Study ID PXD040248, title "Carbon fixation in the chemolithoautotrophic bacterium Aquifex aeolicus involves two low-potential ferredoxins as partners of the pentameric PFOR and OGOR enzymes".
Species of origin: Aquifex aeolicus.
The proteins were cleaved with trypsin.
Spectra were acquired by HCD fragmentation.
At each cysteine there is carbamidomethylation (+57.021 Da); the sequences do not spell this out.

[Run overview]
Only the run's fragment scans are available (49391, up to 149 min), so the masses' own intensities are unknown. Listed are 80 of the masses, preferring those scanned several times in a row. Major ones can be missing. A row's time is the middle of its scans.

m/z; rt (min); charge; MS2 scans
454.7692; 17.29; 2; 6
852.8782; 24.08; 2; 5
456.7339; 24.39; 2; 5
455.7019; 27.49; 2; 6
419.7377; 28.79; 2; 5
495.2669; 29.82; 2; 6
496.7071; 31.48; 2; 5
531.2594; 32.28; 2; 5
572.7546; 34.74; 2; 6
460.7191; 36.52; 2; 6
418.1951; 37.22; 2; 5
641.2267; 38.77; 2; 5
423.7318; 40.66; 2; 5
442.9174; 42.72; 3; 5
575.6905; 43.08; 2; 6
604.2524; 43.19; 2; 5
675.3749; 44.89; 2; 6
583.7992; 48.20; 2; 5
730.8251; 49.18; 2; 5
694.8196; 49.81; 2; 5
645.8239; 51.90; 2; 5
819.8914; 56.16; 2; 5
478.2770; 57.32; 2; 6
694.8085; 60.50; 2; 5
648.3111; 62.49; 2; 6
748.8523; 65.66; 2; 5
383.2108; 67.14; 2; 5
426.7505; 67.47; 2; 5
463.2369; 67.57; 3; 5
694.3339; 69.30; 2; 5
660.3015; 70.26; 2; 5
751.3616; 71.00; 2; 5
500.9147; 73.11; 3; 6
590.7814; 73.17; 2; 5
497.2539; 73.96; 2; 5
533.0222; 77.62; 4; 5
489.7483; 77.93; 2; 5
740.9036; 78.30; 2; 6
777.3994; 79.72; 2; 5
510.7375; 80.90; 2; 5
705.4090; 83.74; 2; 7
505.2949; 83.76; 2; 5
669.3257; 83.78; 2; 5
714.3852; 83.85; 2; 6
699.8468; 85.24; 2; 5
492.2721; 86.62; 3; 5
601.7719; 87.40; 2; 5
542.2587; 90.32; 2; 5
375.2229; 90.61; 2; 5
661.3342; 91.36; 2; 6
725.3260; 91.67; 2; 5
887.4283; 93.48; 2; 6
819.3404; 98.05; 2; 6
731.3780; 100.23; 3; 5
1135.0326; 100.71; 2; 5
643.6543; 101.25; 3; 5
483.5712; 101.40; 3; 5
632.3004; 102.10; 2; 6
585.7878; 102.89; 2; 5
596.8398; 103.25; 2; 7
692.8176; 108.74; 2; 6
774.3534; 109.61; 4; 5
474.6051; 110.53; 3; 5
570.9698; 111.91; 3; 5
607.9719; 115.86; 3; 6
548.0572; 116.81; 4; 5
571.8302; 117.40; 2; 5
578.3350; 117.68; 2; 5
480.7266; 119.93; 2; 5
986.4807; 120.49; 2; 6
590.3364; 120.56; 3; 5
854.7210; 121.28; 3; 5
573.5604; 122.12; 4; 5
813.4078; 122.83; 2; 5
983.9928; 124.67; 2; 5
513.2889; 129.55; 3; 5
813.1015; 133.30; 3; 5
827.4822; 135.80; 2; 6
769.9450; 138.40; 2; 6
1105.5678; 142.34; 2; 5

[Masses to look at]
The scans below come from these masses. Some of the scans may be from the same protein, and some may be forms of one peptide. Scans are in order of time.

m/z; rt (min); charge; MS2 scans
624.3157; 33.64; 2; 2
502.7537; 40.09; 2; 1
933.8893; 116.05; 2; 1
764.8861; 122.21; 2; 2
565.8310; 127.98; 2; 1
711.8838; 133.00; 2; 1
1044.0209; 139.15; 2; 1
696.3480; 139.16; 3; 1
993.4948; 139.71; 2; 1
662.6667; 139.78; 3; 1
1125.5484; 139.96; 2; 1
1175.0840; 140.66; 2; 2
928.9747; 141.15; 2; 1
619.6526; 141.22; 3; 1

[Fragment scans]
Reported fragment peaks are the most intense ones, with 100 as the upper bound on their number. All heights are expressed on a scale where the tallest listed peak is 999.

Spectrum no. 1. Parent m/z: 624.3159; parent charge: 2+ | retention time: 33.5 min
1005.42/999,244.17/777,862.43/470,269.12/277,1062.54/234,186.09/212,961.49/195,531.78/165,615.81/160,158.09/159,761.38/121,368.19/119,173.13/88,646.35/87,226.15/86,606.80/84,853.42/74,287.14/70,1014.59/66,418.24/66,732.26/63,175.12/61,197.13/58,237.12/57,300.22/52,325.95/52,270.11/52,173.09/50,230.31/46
Identified fragments: [(158.09, "a2"), (173.09, "int AT"), (186.09, "b2"), (269.12, "b3-H2O"), (270.11, "b3-NH3"), (287.14, "b3"), (368.19, "b4-H2O"), (418.24, "y3"), (531.78, "y9^2+"), (615.81, "precursor-NH3^2+"), (646.35, "y5"), (761.38, "y6"), (862.43, "y7"), (961.49, "y8"), (1062.54, "y9")]
Candidate peptides:
  NATVTDIDRDK, very strong
Source protein: Flavocytochrome C sulfide dehydrogenase (dhsU, O66598)

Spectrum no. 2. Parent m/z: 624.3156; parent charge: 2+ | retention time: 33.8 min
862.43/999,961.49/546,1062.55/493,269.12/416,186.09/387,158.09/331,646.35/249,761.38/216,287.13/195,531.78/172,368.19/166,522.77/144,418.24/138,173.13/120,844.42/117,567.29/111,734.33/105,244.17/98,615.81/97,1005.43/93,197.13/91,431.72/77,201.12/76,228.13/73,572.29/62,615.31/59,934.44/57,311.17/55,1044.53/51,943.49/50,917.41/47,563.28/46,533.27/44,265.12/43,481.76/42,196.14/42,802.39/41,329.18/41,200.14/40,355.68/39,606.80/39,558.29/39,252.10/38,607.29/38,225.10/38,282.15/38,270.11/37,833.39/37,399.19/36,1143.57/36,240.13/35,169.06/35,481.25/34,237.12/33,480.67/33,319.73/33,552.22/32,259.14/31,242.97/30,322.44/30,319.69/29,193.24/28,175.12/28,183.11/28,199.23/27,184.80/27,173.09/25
Same precursor as scan 1 and at about the same time. Recurring here: that scan's b3, y3, y5, y6, y7, y8, y9 and y9^2+.
Identified fragments: [(158.09, "a2"), (169.06, "b2-NH3"), (173.09, "int AT"), (173.13, "int TV-CO"), (183.11, "int TV-H2O"), (186.09, "b2"), (201.12, "int TV"), (259.14, "a3"), (269.12, "b3-H2O"), (270.11, "b3-NH3"), (287.13, "b3"), (368.19, "b4-H2O"), (418.24, "y3"), (431.72, "y7^2+"), (481.25, "y8^2+"), (522.77, "y9-H2O^2+"), (531.78, "y9^2+"), (533.27, "y4"), (558.29, "y10-H2O^2+"), (567.29, "y10^2+"), (615.31, "precursor-H2O^2+"), (615.81, "precursor-NH3^2+"), (646.35, "y5"), (761.38, "y6"), (844.42, "y7-H2O"), (862.43, "y7"), (943.49, "y8-H2O"), (961.49, "y8"), (1044.53, "y9-H2O"), (1062.55, "y9")]
Candidate peptides:
  NATVTDIDRDK, very strong
Source protein: Flavocytochrome C sulfide dehydrogenase (dhsU, O66598)

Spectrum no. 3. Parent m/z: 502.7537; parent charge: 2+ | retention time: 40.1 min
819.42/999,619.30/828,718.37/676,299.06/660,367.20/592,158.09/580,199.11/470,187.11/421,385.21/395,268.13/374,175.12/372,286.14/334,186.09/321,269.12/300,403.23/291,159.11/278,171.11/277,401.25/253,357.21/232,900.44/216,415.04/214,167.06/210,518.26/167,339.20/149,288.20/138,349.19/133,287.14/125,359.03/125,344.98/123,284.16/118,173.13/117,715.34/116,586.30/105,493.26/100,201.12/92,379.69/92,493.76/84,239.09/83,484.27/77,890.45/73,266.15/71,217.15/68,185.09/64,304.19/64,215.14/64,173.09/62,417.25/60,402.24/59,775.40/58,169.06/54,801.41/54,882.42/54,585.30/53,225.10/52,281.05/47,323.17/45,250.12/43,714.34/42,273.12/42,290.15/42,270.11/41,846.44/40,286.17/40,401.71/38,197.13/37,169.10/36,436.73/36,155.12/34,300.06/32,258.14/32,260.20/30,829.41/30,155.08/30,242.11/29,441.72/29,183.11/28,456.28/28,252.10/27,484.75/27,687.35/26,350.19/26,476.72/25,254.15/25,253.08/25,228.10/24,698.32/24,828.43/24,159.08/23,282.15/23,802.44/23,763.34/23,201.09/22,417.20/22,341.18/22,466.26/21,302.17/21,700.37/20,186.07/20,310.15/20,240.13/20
Compared with scan 2, this peptide measures about 243.12 Da lighter. Recurring here: that scan's b2 and b3. Moved by the same mass: scan 2's y3 to 175.12 (y1 here), y4 to 290.15 (y2 here), y5 to 403.23 (y3 here), y6 to 518.26 (y4 here), y7 to 619.30 (y5 here).
Identified fragments: [(158.09, "a2"), (169.06, "b2-NH3"), (175.12, "y1"), (186.09, "b2"), (269.12, "b3-H2O"), (270.11, "b3-NH3"), (273.12, "y2-NH3"), (284.16, "int TVT-H2O"), (287.14, "b3"), (290.15, "y2"), (302.17, "int TVT"), (403.23, "y3"), (417.20, "int TVTD"), (436.73, "y8-H2O^2+"), (518.26, "y4"), (619.30, "y5"), (700.37, "y6-H2O"), (718.37, "y6"), (801.41, "y7-H2O"), (819.42, "y7"), (890.45, "y8")]
Candidate peptides:
  NATVTDIDR, very strong
Source protein: Flavocytochrome C sulfide dehydrogenase (dhsU, O66598)

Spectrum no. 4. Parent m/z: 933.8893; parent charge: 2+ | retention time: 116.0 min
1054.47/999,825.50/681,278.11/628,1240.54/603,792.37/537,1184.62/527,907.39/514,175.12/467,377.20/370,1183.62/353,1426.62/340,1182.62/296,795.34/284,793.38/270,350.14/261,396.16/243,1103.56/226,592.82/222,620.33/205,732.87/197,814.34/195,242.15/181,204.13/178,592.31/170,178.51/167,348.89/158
Identified fragments: [(175.12, "y1"), (278.11, "b2"), (350.14, "int YDA"), (377.20, "y3"), (620.33, "y5"), (792.37, "y7"), (795.34, "y13^2+"), (907.39, "y8"), (1054.47, "y9"), (1240.54, "y10"), (1426.62, "y12")]
Candidate peptides:
  YNYDAWFN(+0.98)GDKDMAR, very strong
Source protein: Flavocytochrome C sulfide dehydrogenase (dhsU, O66598)

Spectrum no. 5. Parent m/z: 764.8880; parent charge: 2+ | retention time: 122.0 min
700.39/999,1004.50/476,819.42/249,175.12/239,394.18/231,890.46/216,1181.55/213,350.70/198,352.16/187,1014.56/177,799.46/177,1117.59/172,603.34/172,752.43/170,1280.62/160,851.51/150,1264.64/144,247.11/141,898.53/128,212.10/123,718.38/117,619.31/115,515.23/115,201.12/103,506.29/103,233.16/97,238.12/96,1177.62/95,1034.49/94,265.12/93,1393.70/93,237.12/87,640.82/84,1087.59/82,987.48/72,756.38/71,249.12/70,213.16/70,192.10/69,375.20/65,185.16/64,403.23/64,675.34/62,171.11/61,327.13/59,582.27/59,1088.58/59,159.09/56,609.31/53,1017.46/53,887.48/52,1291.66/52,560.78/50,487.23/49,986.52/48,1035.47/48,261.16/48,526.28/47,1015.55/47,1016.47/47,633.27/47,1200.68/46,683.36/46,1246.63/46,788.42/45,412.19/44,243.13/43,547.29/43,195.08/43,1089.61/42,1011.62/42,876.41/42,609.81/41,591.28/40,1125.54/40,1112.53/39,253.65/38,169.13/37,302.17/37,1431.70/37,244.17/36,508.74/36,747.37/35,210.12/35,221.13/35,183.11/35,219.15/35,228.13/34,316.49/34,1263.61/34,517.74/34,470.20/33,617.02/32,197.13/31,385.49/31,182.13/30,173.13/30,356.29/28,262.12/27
Relative to scan 3, the neutral mass is about 524.27 Da heavier. The peaks in common include that scan's y1, y3, y5, y6, y7 and y8.
Identified fragments: [(175.12, "y1"), (237.12, "a2"), (247.11, "b2-H2O"), (265.12, "b2"), (302.17, "int TVT"), (375.20, "int FIN"), (394.18, "b3-H2O"), (403.23, "y3"), (412.19, "b3"), (619.31, "y5"), (683.36, "y12^2+"), (718.38, "y6"), (756.38, "precursor-NH3^2+"), (819.42, "y7"), (890.46, "y8"), (987.48, "y9-NH3"), (1004.50, "y9"), (1117.59, "y10"), (1246.63, "y11-H2O"), (1264.64, "y11")]
Candidate peptides:
  YTFINATVTDIDR, very strong
Source protein: Flavocytochrome C sulfide dehydrogenase (dhsU, O66598)

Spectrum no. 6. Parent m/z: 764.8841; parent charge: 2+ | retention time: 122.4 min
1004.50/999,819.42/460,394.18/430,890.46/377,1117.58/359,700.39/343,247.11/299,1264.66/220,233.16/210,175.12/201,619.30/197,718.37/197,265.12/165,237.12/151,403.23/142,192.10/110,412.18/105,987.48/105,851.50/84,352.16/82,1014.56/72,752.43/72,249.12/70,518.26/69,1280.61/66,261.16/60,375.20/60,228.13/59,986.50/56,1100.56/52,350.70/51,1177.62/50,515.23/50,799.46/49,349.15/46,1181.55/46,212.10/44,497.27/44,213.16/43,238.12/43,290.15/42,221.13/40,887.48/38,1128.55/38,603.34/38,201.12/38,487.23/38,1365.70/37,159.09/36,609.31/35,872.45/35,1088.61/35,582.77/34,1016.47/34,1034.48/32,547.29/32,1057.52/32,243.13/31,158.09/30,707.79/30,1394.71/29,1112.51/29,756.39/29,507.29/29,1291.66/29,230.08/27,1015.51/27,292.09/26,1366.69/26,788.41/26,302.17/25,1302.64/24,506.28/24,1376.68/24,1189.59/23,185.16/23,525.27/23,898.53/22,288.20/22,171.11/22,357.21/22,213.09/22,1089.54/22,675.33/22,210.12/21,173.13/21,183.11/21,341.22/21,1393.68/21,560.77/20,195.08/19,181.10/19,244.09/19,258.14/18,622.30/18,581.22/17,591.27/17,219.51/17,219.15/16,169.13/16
Same precursor as scan 5 and at about the same time. Shared peaks include that scan's y3, y5, y6, y7, y8, y9, y10 and y11.
Identified fragments: [(158.09, "y1-NH3"), (173.13, "int TV-CO"), (175.12, "y1"), (183.11, "int TV-H2O"), (201.12, "int TV"), (221.13, "int TF-CO"), (228.13, "int IN"), (233.16, "int FI-CO"), (237.12, "a2"), (247.11, "b2-H2O"), (249.12, "int TF"), (261.16, "int FI"), (265.12, "b2"), (290.15, "y2"), (302.17, "int TVT"), (375.20, "int FIN"), (394.18, "b3-H2O"), (403.23, "y3"), (412.18, "b3"), (497.27, "a4"), (518.26, "y4"), (525.27, "b4"), (619.30, "y5"), (718.37, "y6"), (819.42, "y7"), (872.45, "y8-H2O"), (890.46, "y8"), (987.48, "y9-NH3"), (1004.50, "y9"), (1100.56, "y10-NH3"), (1117.58, "y10"), (1264.66, "y11"), (1365.70, "y12")]
Candidate peptides:
  YTFINATVTDIDR, very strong
Source protein: Flavocytochrome C sulfide dehydrogenase (dhsU, O66598)

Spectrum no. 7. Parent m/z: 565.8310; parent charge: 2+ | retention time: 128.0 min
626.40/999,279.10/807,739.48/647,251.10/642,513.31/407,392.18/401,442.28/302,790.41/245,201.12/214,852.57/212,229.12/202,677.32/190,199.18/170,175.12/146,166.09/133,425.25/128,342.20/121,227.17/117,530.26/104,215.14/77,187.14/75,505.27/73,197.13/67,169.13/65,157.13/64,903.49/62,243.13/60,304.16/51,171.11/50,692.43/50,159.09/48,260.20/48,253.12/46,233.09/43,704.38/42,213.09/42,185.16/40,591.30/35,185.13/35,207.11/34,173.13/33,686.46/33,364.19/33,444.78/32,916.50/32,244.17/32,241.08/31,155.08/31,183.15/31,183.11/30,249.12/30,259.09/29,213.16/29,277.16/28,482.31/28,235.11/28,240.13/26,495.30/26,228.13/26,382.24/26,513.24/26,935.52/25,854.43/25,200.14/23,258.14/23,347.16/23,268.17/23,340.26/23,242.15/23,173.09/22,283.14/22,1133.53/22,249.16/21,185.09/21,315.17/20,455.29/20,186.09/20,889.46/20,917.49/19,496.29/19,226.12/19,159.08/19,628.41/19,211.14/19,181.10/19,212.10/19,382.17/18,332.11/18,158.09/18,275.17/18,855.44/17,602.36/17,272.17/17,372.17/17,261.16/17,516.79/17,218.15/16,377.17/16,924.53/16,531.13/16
Identified fragments: [(155.08, "int PG"), (157.13, "int LA-CO"), (158.09, "y1-NH3"), (171.11, "int GI"), (175.12, "y1"), (185.13, "int LA"), (199.18, "int LI-CO"), (226.12, "int APG"), (227.17, "int LI"), (249.16, "int YL-CO"), (251.10, "a2"), (268.17, "int PGI"), (277.16, "int YL"), (279.10, "b2"), (340.26, "int LIL"), (364.19, "a3"), (392.18, "b3"), (425.25, "y4-NH3"), (442.28, "y4"), (496.29, "y5-NH3"), (505.27, "b4"), (513.31, "y5"), (626.40, "y6"), (739.48, "y7"), (852.57, "y8")]
Candidate peptides:
  DYLILAPGIR, very strong
Source protein: Flavocytochrome C sulfide dehydrogenase (dhsU, O66598)

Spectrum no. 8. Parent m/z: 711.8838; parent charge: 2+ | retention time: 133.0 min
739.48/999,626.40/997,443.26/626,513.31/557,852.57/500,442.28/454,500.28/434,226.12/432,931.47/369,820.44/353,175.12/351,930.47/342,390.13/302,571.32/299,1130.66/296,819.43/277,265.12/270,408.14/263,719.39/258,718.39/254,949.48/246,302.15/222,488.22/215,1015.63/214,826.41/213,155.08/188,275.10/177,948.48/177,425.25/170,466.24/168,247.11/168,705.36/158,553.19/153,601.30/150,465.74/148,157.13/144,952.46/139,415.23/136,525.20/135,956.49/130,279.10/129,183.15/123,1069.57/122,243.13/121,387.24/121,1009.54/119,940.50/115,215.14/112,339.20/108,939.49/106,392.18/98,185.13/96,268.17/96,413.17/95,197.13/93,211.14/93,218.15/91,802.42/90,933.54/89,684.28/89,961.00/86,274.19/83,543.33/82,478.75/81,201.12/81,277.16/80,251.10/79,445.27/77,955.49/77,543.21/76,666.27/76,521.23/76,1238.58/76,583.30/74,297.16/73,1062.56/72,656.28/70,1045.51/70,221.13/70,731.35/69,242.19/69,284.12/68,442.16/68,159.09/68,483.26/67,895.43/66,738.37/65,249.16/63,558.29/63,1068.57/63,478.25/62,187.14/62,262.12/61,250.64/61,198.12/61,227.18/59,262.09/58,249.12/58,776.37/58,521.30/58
Compared with scan 7, the neutral mass is about 292.11 Da heavier. Shared peaks include scan 7's y1, y4, y5, y6, y7 and y8.
Identified fragments: [(175.12, "y1"), (226.12, "int APG"), (265.12, "a2"), (268.17, "int PGI"), (275.10, "b2-H2O"), (339.20, "int LAPG"), (390.13, "b3-H2O"), (392.18, "int DYL"), (408.14, "b3"), (425.25, "y4-NH3"), (442.16, "int YDY"), (442.28, "y4"), (513.31, "y5"), (553.19, "b4-H2O"), (626.40, "y6"), (666.27, "b5-H2O"), (739.48, "y7"), (852.57, "y8"), (1015.63, "y9"), (1130.66, "y10")]
Candidate peptides:
  EYDYLILAPGIR, very strong
Source protein: Flavocytochrome C sulfide dehydrogenase (dhsU, O66598)

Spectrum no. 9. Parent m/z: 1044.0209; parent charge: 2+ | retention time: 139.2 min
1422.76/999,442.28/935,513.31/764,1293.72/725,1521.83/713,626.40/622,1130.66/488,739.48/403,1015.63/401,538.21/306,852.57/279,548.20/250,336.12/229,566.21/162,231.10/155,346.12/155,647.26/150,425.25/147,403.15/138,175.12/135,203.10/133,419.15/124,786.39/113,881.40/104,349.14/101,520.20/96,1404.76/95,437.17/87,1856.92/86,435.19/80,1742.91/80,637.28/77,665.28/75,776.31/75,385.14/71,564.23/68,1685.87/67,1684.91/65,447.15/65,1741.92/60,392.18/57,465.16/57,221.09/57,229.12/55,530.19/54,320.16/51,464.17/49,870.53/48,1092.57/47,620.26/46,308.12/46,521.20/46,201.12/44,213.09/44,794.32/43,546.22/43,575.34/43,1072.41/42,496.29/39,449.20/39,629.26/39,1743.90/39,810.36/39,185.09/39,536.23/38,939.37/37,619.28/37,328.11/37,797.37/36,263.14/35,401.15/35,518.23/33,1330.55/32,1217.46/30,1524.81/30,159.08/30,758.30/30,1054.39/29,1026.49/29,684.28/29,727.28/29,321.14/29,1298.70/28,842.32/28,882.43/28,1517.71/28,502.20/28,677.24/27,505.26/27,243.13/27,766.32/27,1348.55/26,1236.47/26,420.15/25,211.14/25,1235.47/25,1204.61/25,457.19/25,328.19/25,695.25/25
Against scan 8, this peptide measures about 664.27 Da heavier. The peaks in common include that scan's y1, y4, y5, y6, y7, y8, y9 and y10. Moved by the same mass: scan 8's b3 to 1072.41 (b9 here).
Identified fragments: [(175.12, "y1"), (201.12, "int VE-CO"), (203.10, "a2"), (213.09, "b2-H2O"), (221.09, "int GY"), (229.12, "int VE"), (231.10, "b2"), (263.14, "int YV"), (320.16, "int GYV"), (328.11, "b3-H2O"), (336.12, "int DGY"), (346.12, "b3"), (385.14, "b4-H2O"), (392.18, "int YVE"), (403.15, "b4"), (425.25, "y4-NH3"), (435.19, "int DGYV"), (442.28, "y4"), (449.20, "int GYVE"), (465.16, "int EDGY"), (496.29, "y5-NH3"), (505.26, "int DYLI"), (513.31, "y5"), (538.21, "a5"), (548.20, "b5-H2O"), (566.21, "b5"), (626.40, "y6"), (637.28, "a6"), (647.26, "b6-H2O"), (665.28, "b6"), (739.48, "y7"), (766.32, "a7"), (776.31, "b7-H2O"), (794.32, "b7"), (852.57, "y8"), (939.37, "b8-H2O"), (1015.63, "y9"), (1054.39, "b9-H2O"), (1072.41, "b9"), (1130.66, "y10"), (1217.46, "b10-H2O"), (1235.47, "b10"), (1236.47, "b10 13C"), (1293.72, "y11"), (1330.55, "b11-H2O"), (1348.55, "b11"), (1404.76, "y12-H2O"), (1422.76, "y12"), (1521.83, "y13"), (1741.92, "y15"), (1742.91, "y15 13C")]
Candidate peptides:
  TEDGYVEYDYLILAPGIR, very strong
Source protein: Flavocytochrome C sulfide dehydrogenase (dhsU, O66598)

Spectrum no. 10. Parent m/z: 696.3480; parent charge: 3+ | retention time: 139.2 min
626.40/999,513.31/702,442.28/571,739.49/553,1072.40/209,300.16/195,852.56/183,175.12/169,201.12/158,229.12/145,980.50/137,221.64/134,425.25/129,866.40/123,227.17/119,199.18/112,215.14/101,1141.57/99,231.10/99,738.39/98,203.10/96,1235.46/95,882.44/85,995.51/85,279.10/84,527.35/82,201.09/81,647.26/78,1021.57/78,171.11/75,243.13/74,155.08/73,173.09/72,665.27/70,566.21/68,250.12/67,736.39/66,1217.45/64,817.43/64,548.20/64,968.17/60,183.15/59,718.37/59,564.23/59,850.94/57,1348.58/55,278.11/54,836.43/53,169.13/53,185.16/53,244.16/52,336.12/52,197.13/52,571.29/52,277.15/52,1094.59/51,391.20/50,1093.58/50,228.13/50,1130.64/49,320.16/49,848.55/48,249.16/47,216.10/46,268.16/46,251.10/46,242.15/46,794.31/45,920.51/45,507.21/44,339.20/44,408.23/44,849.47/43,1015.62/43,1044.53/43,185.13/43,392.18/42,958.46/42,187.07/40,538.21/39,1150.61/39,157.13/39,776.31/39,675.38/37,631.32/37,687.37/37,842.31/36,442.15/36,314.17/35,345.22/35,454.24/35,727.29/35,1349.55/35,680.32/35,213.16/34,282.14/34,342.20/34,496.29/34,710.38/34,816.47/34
Same neutral mass as scan 9, in a different charge state and at about the same time. The peaks in common include scan 9's y1, y4, y5, y6, y7, y8, y9 and y10.
Identified fragments: [(155.08, "int PG"), (157.13, "int LA-CO"), (171.11, "int GI"), (175.12, "y1"), (185.13, "int LA"), (199.18, "int LI-CO"), (201.12, "int VE-CO"), (203.10, "a2"), (221.64, "y4^2+"), (227.17, "int LI"), (229.12, "int VE"), (231.10, "b2"), (249.16, "int YL-CO"), (251.10, "int YD-CO"), (268.16, "int PGI"), (277.15, "int YL"), (279.10, "int YD"), (320.16, "int GYV"), (336.12, "int DGY"), (339.20, "int LAPG"), (345.22, "y3"), (392.18, "int YVE"), (425.25, "y4-NH3"), (442.28, "y4"), (496.29, "y5-NH3"), (507.21, "int VEYD"), (513.31, "y5"), (538.21, "a5"), (548.20, "b5-H2O"), (566.21, "b5"), (626.40, "y6"), (647.26, "b6-H2O"), (665.27, "b6"), (739.49, "y7"), (776.31, "b7-H2O"), (794.31, "b7"), (852.56, "y8"), (1015.62, "y9"), (1072.40, "b9"), (1130.64, "y10"), (1217.45, "b10-H2O"), (1235.46, "b10"), (1348.58, "b11")]
Candidate peptides:
  TEDGYVEYDYLILAPGIR, very strong
Source protein: Flavocytochrome C sulfide dehydrogenase (dhsU, O66598)

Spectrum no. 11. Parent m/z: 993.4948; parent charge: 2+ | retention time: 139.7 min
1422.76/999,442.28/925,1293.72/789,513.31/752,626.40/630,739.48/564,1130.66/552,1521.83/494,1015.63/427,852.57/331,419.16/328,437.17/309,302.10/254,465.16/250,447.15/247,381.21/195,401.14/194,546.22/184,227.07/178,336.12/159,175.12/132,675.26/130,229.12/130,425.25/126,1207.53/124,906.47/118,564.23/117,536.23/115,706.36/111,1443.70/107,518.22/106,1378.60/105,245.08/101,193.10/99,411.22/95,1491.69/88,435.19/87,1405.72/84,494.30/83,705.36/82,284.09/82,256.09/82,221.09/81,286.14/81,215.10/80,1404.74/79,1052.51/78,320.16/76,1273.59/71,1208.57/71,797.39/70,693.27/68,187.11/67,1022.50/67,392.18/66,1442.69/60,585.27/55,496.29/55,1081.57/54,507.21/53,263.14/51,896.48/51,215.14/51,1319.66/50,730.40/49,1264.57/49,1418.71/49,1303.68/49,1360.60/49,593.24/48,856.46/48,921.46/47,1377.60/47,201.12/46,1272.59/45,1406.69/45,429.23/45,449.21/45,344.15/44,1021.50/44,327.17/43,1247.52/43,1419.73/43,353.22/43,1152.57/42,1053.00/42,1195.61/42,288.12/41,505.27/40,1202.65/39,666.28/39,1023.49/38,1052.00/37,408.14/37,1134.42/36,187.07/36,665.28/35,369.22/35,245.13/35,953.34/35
Against scan 10, the neutral mass is about 101.05 Da lighter. Shared peaks include scan 10's y1, y4, y5, y6, y7, y8, y9 and y10. Moved by the same mass: scan 10's b5 to 465.16 (b4 here), b6 to 564.23 (b5 here), b7 to 693.27 (b6 here), b10 to 1134.42 (b9 here), b11 to 1247.52 (b10 here).
Identified fragments: [(175.12, "y1"), (193.10, "int GY-CO"), (201.12, "int VE-CO"), (221.09, "int GY"), (227.07, "b2-H2O"), (229.12, "int VE"), (245.08, "b2"), (263.14, "int YV"), (284.09, "b3-H2O"), (302.10, "b3"), (320.16, "int GYV"), (336.12, "int DGY"), (392.18, "int YVE"), (408.14, "int EYD"), (425.25, "y4-NH3"), (435.19, "int DGYV"), (437.17, "a4"), (442.28, "y4"), (447.15, "b4-H2O"), (465.16, "b4"), (496.29, "y5-NH3"), (505.27, "int DYLI"), (507.21, "int VEYD"), (513.31, "y5"), (536.23, "a5"), (546.22, "b5-H2O"), (564.23, "b5"), (626.40, "y6"), (665.28, "a6"), (675.26, "b6-H2O"), (693.27, "b6"), (739.48, "y7"), (852.57, "y8"), (953.34, "b8-H2O"), (1015.63, "y9"), (1130.66, "y10"), (1134.42, "b9"), (1247.52, "b10"), (1293.72, "y11"), (1360.60, "b11"), (1404.74, "y12-H2O"), (1422.76, "y12"), (1521.83, "y13")]
Candidate peptides:
  EDGYVEYDYLILAPGIR, very strong
Source protein: Flavocytochrome C sulfide dehydrogenase (dhsU, O66598)

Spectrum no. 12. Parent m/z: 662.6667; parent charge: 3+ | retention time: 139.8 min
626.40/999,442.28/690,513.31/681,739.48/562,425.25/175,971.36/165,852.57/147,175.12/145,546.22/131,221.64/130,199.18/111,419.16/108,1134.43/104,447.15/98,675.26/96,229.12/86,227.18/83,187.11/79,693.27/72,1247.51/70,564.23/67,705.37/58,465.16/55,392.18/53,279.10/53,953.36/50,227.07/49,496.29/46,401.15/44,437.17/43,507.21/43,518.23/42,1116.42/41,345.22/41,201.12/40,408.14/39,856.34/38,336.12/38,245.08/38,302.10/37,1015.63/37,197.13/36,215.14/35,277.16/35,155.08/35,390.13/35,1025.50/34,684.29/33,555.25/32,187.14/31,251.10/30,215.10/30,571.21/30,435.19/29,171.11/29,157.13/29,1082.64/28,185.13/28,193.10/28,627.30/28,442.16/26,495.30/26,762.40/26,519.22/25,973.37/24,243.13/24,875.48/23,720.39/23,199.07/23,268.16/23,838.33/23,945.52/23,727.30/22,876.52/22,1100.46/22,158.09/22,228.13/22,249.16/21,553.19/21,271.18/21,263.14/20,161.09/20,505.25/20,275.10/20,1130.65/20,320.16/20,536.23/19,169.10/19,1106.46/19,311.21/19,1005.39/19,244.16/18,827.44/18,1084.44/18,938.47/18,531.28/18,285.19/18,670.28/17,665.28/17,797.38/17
The same neutral mass as scan 11, in a different charge state and at about the same time. Recurring here: scan 11's y1, y4, y5, y6, y7, y8, y9 and y10.
Identified fragments: [(155.08, "int PG"), (157.13, "int LA-CO"), (158.09, "y1-NH3"), (169.10, "int AP"), (171.11, "int GI"), (175.12, "y1"), (185.13, "int LA"), (199.18, "int LI-CO"), (201.12, "int VE-CO"), (221.64, "y4^2+"), (227.07, "b2-H2O"), (227.18, "int LI"), (229.12, "int VE"), (245.08, "b2"), (249.16, "int YL-CO"), (251.10, "int YD-CO"), (263.14, "int YV"), (268.16, "int PGI"), (271.18, "y2-NH3"), (277.16, "int YL"), (279.10, "int YD"), (302.10, "b3"), (320.16, "int GYV"), (336.12, "int DGY"), (345.22, "y3"), (390.13, "int EYD-H2O"), (392.18, "int YVE"), (408.14, "int EYD"), (425.25, "y4-NH3"), (435.19, "int DGYV"), (437.17, "a4"), (442.16, "int YDY"), (442.28, "y4"), (447.15, "b4-H2O"), (465.16, "b4"), (496.29, "y5-NH3"), (507.21, "int VEYD"), (513.31, "y5"), (536.23, "a5"), (546.22, "b5-H2O"), (555.25, "int YVEY"), (564.23, "b5"), (571.21, "int EYDY"), (626.40, "y6"), (665.28, "a6"), (675.26, "b6-H2O"), (693.27, "b6"), (739.48, "y7"), (838.33, "b7-H2O"), (852.57, "y8"), (856.34, "b7"), (953.36, "b8-H2O"), (971.36, "b8"), (1015.63, "y9"), (1116.42, "b9-H2O"), (1130.65, "y10"), (1134.43, "b9"), (1247.51, "b10")]
Candidate peptides:
  EDGYVEYDYLILAPGIR, very strong
Source protein: Flavocytochrome C sulfide dehydrogenase (dhsU, O66598)

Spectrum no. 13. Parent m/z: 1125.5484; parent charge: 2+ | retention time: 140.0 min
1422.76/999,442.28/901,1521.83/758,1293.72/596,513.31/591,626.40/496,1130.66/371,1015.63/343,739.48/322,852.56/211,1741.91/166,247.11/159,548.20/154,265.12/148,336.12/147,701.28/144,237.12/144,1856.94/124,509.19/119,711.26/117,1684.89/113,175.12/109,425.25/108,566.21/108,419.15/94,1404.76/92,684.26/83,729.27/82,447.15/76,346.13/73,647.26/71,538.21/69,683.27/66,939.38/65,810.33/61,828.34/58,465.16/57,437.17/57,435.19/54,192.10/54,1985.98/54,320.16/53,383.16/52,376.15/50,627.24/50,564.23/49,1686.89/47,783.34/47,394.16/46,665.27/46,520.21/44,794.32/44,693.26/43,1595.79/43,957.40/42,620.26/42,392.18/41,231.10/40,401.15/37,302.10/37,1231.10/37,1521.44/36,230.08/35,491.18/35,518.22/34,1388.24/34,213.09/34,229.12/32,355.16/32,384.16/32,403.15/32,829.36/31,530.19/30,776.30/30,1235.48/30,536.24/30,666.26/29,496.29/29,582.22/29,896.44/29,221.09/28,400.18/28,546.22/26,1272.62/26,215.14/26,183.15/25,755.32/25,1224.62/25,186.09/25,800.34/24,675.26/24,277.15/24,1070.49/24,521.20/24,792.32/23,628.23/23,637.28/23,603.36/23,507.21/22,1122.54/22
Relative to scan 9, the neutral mass is about 163.05 Da heavier. The peaks in common include that scan's y7, y8, y9, y10, y11, y12, y13 and y15. Shifted by that mass: that scan's b2 to 394.16 (b3 here), b3 to 509.19 (b4 here), b4 to 566.21 (b5 here), b5 to 729.27 (b6 here), b6 to 828.34 (b7 here).
Identified fragments: [(175.12, "y1"), (213.09, "int TE-H2O"), (221.09, "int GY"), (229.12, "int VE"), (231.10, "int TE"), (237.12, "a2"), (247.11, "b2-H2O"), (265.12, "b2"), (277.15, "int YL"), (302.10, "int EDG"), (320.16, "int GYV"), (336.12, "int DGY"), (346.13, "int TED"), (376.15, "b3-H2O"), (392.18, "int YVE"), (394.16, "b3"), (403.15, "int TEDG"), (425.25, "y4-NH3"), (435.19, "int DGYV"), (442.28, "y4"), (465.16, "int EDGY"), (491.18, "b4-H2O"), (496.29, "y5-NH3"), (507.21, "int VEYD"), (509.19, "b4"), (513.31, "y5"), (538.21, "a5"), (548.20, "b5-H2O"), (566.21, "b5"), (626.40, "y6"), (701.28, "a6"), (711.26, "b6-H2O"), (729.27, "b6"), (739.48, "y7"), (800.34, "a7"), (810.33, "b7-H2O"), (828.34, "b7"), (852.56, "y8"), (939.38, "b8-H2O"), (1015.63, "y9"), (1130.66, "y10"), (1235.48, "b10"), (1293.72, "y11"), (1404.76, "y12-H2O"), (1422.76, "y12"), (1521.83, "y13"), (1684.89, "y14"), (1741.91, "y15"), (1856.94, "y16"), (1985.98, "y17")]
Candidate peptides:
  YTEDGYVEYDYLILAPGIR, very strong
Source protein: Flavocytochrome C sulfide dehydrogenase (dhsU, O66598)

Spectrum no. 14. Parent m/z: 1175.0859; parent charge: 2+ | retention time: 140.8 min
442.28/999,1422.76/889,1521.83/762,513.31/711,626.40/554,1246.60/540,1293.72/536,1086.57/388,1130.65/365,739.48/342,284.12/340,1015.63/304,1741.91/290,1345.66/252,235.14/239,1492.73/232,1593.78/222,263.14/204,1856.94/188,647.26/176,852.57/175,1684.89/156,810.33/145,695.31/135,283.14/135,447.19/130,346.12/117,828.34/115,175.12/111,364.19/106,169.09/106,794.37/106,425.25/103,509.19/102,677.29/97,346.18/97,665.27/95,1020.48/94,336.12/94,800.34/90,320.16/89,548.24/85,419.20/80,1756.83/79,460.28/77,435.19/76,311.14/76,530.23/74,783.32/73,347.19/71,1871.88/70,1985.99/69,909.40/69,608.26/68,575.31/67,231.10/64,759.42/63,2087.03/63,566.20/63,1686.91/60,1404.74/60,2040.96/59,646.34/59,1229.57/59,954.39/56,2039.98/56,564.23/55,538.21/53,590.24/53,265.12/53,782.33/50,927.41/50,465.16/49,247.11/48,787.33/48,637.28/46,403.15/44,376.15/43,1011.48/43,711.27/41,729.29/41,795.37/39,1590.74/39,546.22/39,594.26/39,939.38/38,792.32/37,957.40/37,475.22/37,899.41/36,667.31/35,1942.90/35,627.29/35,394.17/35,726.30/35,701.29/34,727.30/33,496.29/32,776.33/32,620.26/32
Against scan 13, the neutral mass is about 99.08 Da heavier. Shared peaks include that scan's y10, y11, y12, y13, y14, y15, y16 and y17. Moved by the same mass: scan 13's b2 to 364.19 (b3 here), b4 to 608.26 (b5 here), b5 to 665.27 (b6 here), b6 to 828.34 (b7 here), b7 to 927.41 (b8 here).
Identified fragments: [(175.12, "y1"), (231.10, "int TE"), (235.14, "a2"), (247.11, "int YT-H2O"), (263.14, "b2"), (265.12, "int YT"), (320.16, "int GYV"), (336.12, "int DGY"), (346.12, "int TED"), (346.18, "b3-H2O"), (364.19, "b3"), (403.15, "int TEDG"), (425.25, "y4-NH3"), (435.19, "int DGYV"), (442.28, "y4"), (465.16, "int EDGY"), (475.22, "b4-H2O"), (496.29, "y5-NH3"), (509.19, "int YTED"), (513.31, "y5"), (590.24, "b5-H2O"), (608.26, "b5"), (626.40, "y6"), (637.28, "a6"), (647.26, "b6-H2O"), (665.27, "b6"), (739.48, "y7"), (800.34, "a7"), (810.33, "b7-H2O"), (828.34, "b7"), (852.57, "y8"), (899.41, "a8"), (909.40, "b8-H2O"), (927.41, "b8"), (1015.63, "y9"), (1130.65, "y10"), (1293.72, "y11"), (1404.74, "y12-H2O"), (1422.76, "y12"), (1521.83, "y13"), (1684.89, "y14"), (1741.91, "y15"), (1856.94, "y16"), (1985.99, "y17"), (2087.03, "y18")]
Candidate peptides:
  VYTEDGYVEYDYLILAPGIR, very strong
Source protein: Flavocytochrome C sulfide dehydrogenase (dhsU, O66598)

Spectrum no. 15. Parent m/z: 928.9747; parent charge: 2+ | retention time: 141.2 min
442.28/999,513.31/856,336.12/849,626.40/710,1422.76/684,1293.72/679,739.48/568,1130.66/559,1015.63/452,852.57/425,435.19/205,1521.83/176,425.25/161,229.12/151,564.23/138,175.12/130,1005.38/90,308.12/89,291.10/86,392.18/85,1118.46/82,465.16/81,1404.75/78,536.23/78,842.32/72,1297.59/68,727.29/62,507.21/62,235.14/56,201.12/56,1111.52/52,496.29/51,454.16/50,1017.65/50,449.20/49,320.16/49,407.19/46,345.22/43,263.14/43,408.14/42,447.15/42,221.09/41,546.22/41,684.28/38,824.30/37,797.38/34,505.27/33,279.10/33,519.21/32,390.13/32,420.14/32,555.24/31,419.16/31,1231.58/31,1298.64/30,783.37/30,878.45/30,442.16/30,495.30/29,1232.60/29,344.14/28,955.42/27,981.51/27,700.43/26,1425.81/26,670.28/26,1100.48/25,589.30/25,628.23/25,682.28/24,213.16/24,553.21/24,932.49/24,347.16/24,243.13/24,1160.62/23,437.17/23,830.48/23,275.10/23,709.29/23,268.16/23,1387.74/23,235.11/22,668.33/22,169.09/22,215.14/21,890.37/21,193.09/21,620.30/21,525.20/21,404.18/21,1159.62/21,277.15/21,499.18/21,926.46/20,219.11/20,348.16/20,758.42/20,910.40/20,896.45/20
Against scan 11, the neutral mass is about 129.04 Da lighter. Shared peaks include that scan's y6, y7, y8, y9, y10, y11, y12 and y13. Shifted by that mass: scan 11's b4 to 336.12 (b3 here), b5 to 435.19 (b4 here), b6 to 564.23 (b5 here), b9 to 1005.38 (b8 here), b10 to 1118.46 (b9 here).
Identified fragments: [(221.09, "int GY"), (229.12, "int VE"), (235.14, "int YV-CO"), (263.14, "int YV"), (277.15, "int YL"), (279.10, "int YD"), (308.12, "a3"), (320.16, "int GYV"), (336.12, "b3"), (345.22, "y3"), (390.13, "int EYD-H2O"), (392.18, "int YVE"), (407.19, "a4"), (408.14, "int EYD"), (425.25, "y4-NH3"), (435.19, "b4"), (442.16, "int YDY"), (442.28, "y4"), (449.20, "int GYVE"), (496.29, "y5-NH3"), (505.27, "int DYLI"), (507.21, "int VEYD"), (513.31, "y5"), (536.23, "a5"), (546.22, "b5-H2O"), (555.24, "int YVEY"), (564.23, "b5"), (626.40, "y6"), (727.29, "b6"), (739.48, "y7"), (842.32, "b7"), (852.57, "y8"), (1005.38, "b8"), (1015.63, "y9"), (1118.46, "b9"), (1130.66, "y10"), (1293.72, "y11"), (1404.75, "y12-H2O"), (1422.76, "y12"), (1521.83, "y13")]
Candidate peptides:
  DGYVEYDYLILAPGIR, very strong
Source protein: Flavocytochrome C sulfide dehydrogenase (dhsU, O66598)

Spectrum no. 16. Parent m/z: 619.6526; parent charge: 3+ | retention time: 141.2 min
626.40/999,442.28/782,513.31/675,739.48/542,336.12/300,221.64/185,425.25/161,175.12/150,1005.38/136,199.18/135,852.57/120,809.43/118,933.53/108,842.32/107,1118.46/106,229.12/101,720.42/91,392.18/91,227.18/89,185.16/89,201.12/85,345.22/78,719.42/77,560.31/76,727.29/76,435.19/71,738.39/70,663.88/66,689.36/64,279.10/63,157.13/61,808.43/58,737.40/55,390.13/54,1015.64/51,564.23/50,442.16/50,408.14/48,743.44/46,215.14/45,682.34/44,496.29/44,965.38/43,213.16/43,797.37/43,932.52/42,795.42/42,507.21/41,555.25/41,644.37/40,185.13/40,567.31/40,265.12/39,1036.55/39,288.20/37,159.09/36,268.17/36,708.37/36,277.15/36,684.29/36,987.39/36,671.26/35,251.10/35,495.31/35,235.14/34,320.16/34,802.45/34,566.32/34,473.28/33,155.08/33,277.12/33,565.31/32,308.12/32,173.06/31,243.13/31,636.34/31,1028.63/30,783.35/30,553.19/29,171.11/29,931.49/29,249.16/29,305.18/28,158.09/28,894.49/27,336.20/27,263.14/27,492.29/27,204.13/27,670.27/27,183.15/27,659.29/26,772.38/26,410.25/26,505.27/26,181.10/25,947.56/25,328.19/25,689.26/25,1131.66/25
Same neutral mass as scan 15, in a different charge state and at about the same time. Shared peaks include that scan's b9, y3, y4, y5, y6, y7, y8 and y9.
Identified fragments: [(155.08, "int PG"), (157.13, "int LA-CO"), (158.09, "y1-NH3"), (171.11, "int GI"), (173.06, "b2"), (175.12, "y1"), (185.13, "int LA"), (199.18, "int LI-CO"), (201.12, "int VE-CO"), (221.64, "y4^2+"), (227.18, "int LI"), (229.12, "int VE"), (235.14, "int YV-CO"), (249.16, "int YL-CO"), (251.10, "int YD-CO"), (263.14, "int YV"), (268.17, "int PGI"), (277.15, "int YL"), (279.10, "int YD"), (288.20, "y2"), (308.12, "a3"), (320.16, "int GYV"), (328.19, "y3-NH3"), (336.12, "b3"), (345.22, "y3"), (390.13, "int EYD-H2O"), (392.18, "int YVE"), (408.14, "int EYD"), (425.25, "y4-NH3"), (435.19, "b4"), (442.16, "int YDY"), (442.28, "y4"), (496.29, "y5-NH3"), (505.27, "int DYLI"), (507.21, "int VEYD"), (513.31, "y5"), (555.25, "int YVEY"), (564.23, "b5"), (626.40, "y6"), (727.29, "b6"), (739.48, "y7"), (842.32, "b7"), (852.57, "y8"), (1005.38, "b8"), (1015.64, "y9"), (1118.46, "b9")]
Candidate peptides:
  DGYVEYDYLILAPGIR, very strong
Source protein: Flavocytochrome C sulfide dehydrogenase (dhsU, O66598)

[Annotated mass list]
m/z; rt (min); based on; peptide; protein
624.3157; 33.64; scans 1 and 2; NATVTDIDRDK; dhsU
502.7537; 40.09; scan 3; NATVTDIDR; dhsU
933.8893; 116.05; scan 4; YNYDAWFN(+0.98)GDKDMAR; dhsU
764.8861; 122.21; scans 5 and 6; YTFINATVTDIDR; dhsU
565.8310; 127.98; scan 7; DYLILAPGIR; dhsU
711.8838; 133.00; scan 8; EYDYLILAPGIR; dhsU
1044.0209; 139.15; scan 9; TEDGYVEYDYLILAPGIR; dhsU
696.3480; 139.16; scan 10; TEDGYVEYDYLILAPGIR; dhsU
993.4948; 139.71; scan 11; EDGYVEYDYLILAPGIR; dhsU
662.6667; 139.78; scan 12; EDGYVEYDYLILAPGIR; dhsU
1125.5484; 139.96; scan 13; YTEDGYVEYDYLILAPGIR; dhsU
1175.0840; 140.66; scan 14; VYTEDGYVEYDYLILAPGIR; dhsU
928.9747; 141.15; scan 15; DGYVEYDYLILAPGIR; dhsU
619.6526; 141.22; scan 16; DGYVEYDYLILAPGIR; dhsU

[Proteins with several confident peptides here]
- Scans 1, 2, 3, 4, 5, 6, 7, 8, 9, 10, 11, 12, 13, 14, 15 and 16: 11 peptides of Flavocytochrome C sulfide dehydrogenase (dhsU, O66598). These scans cover residues 111-125 and 128-162 of its 436 residues.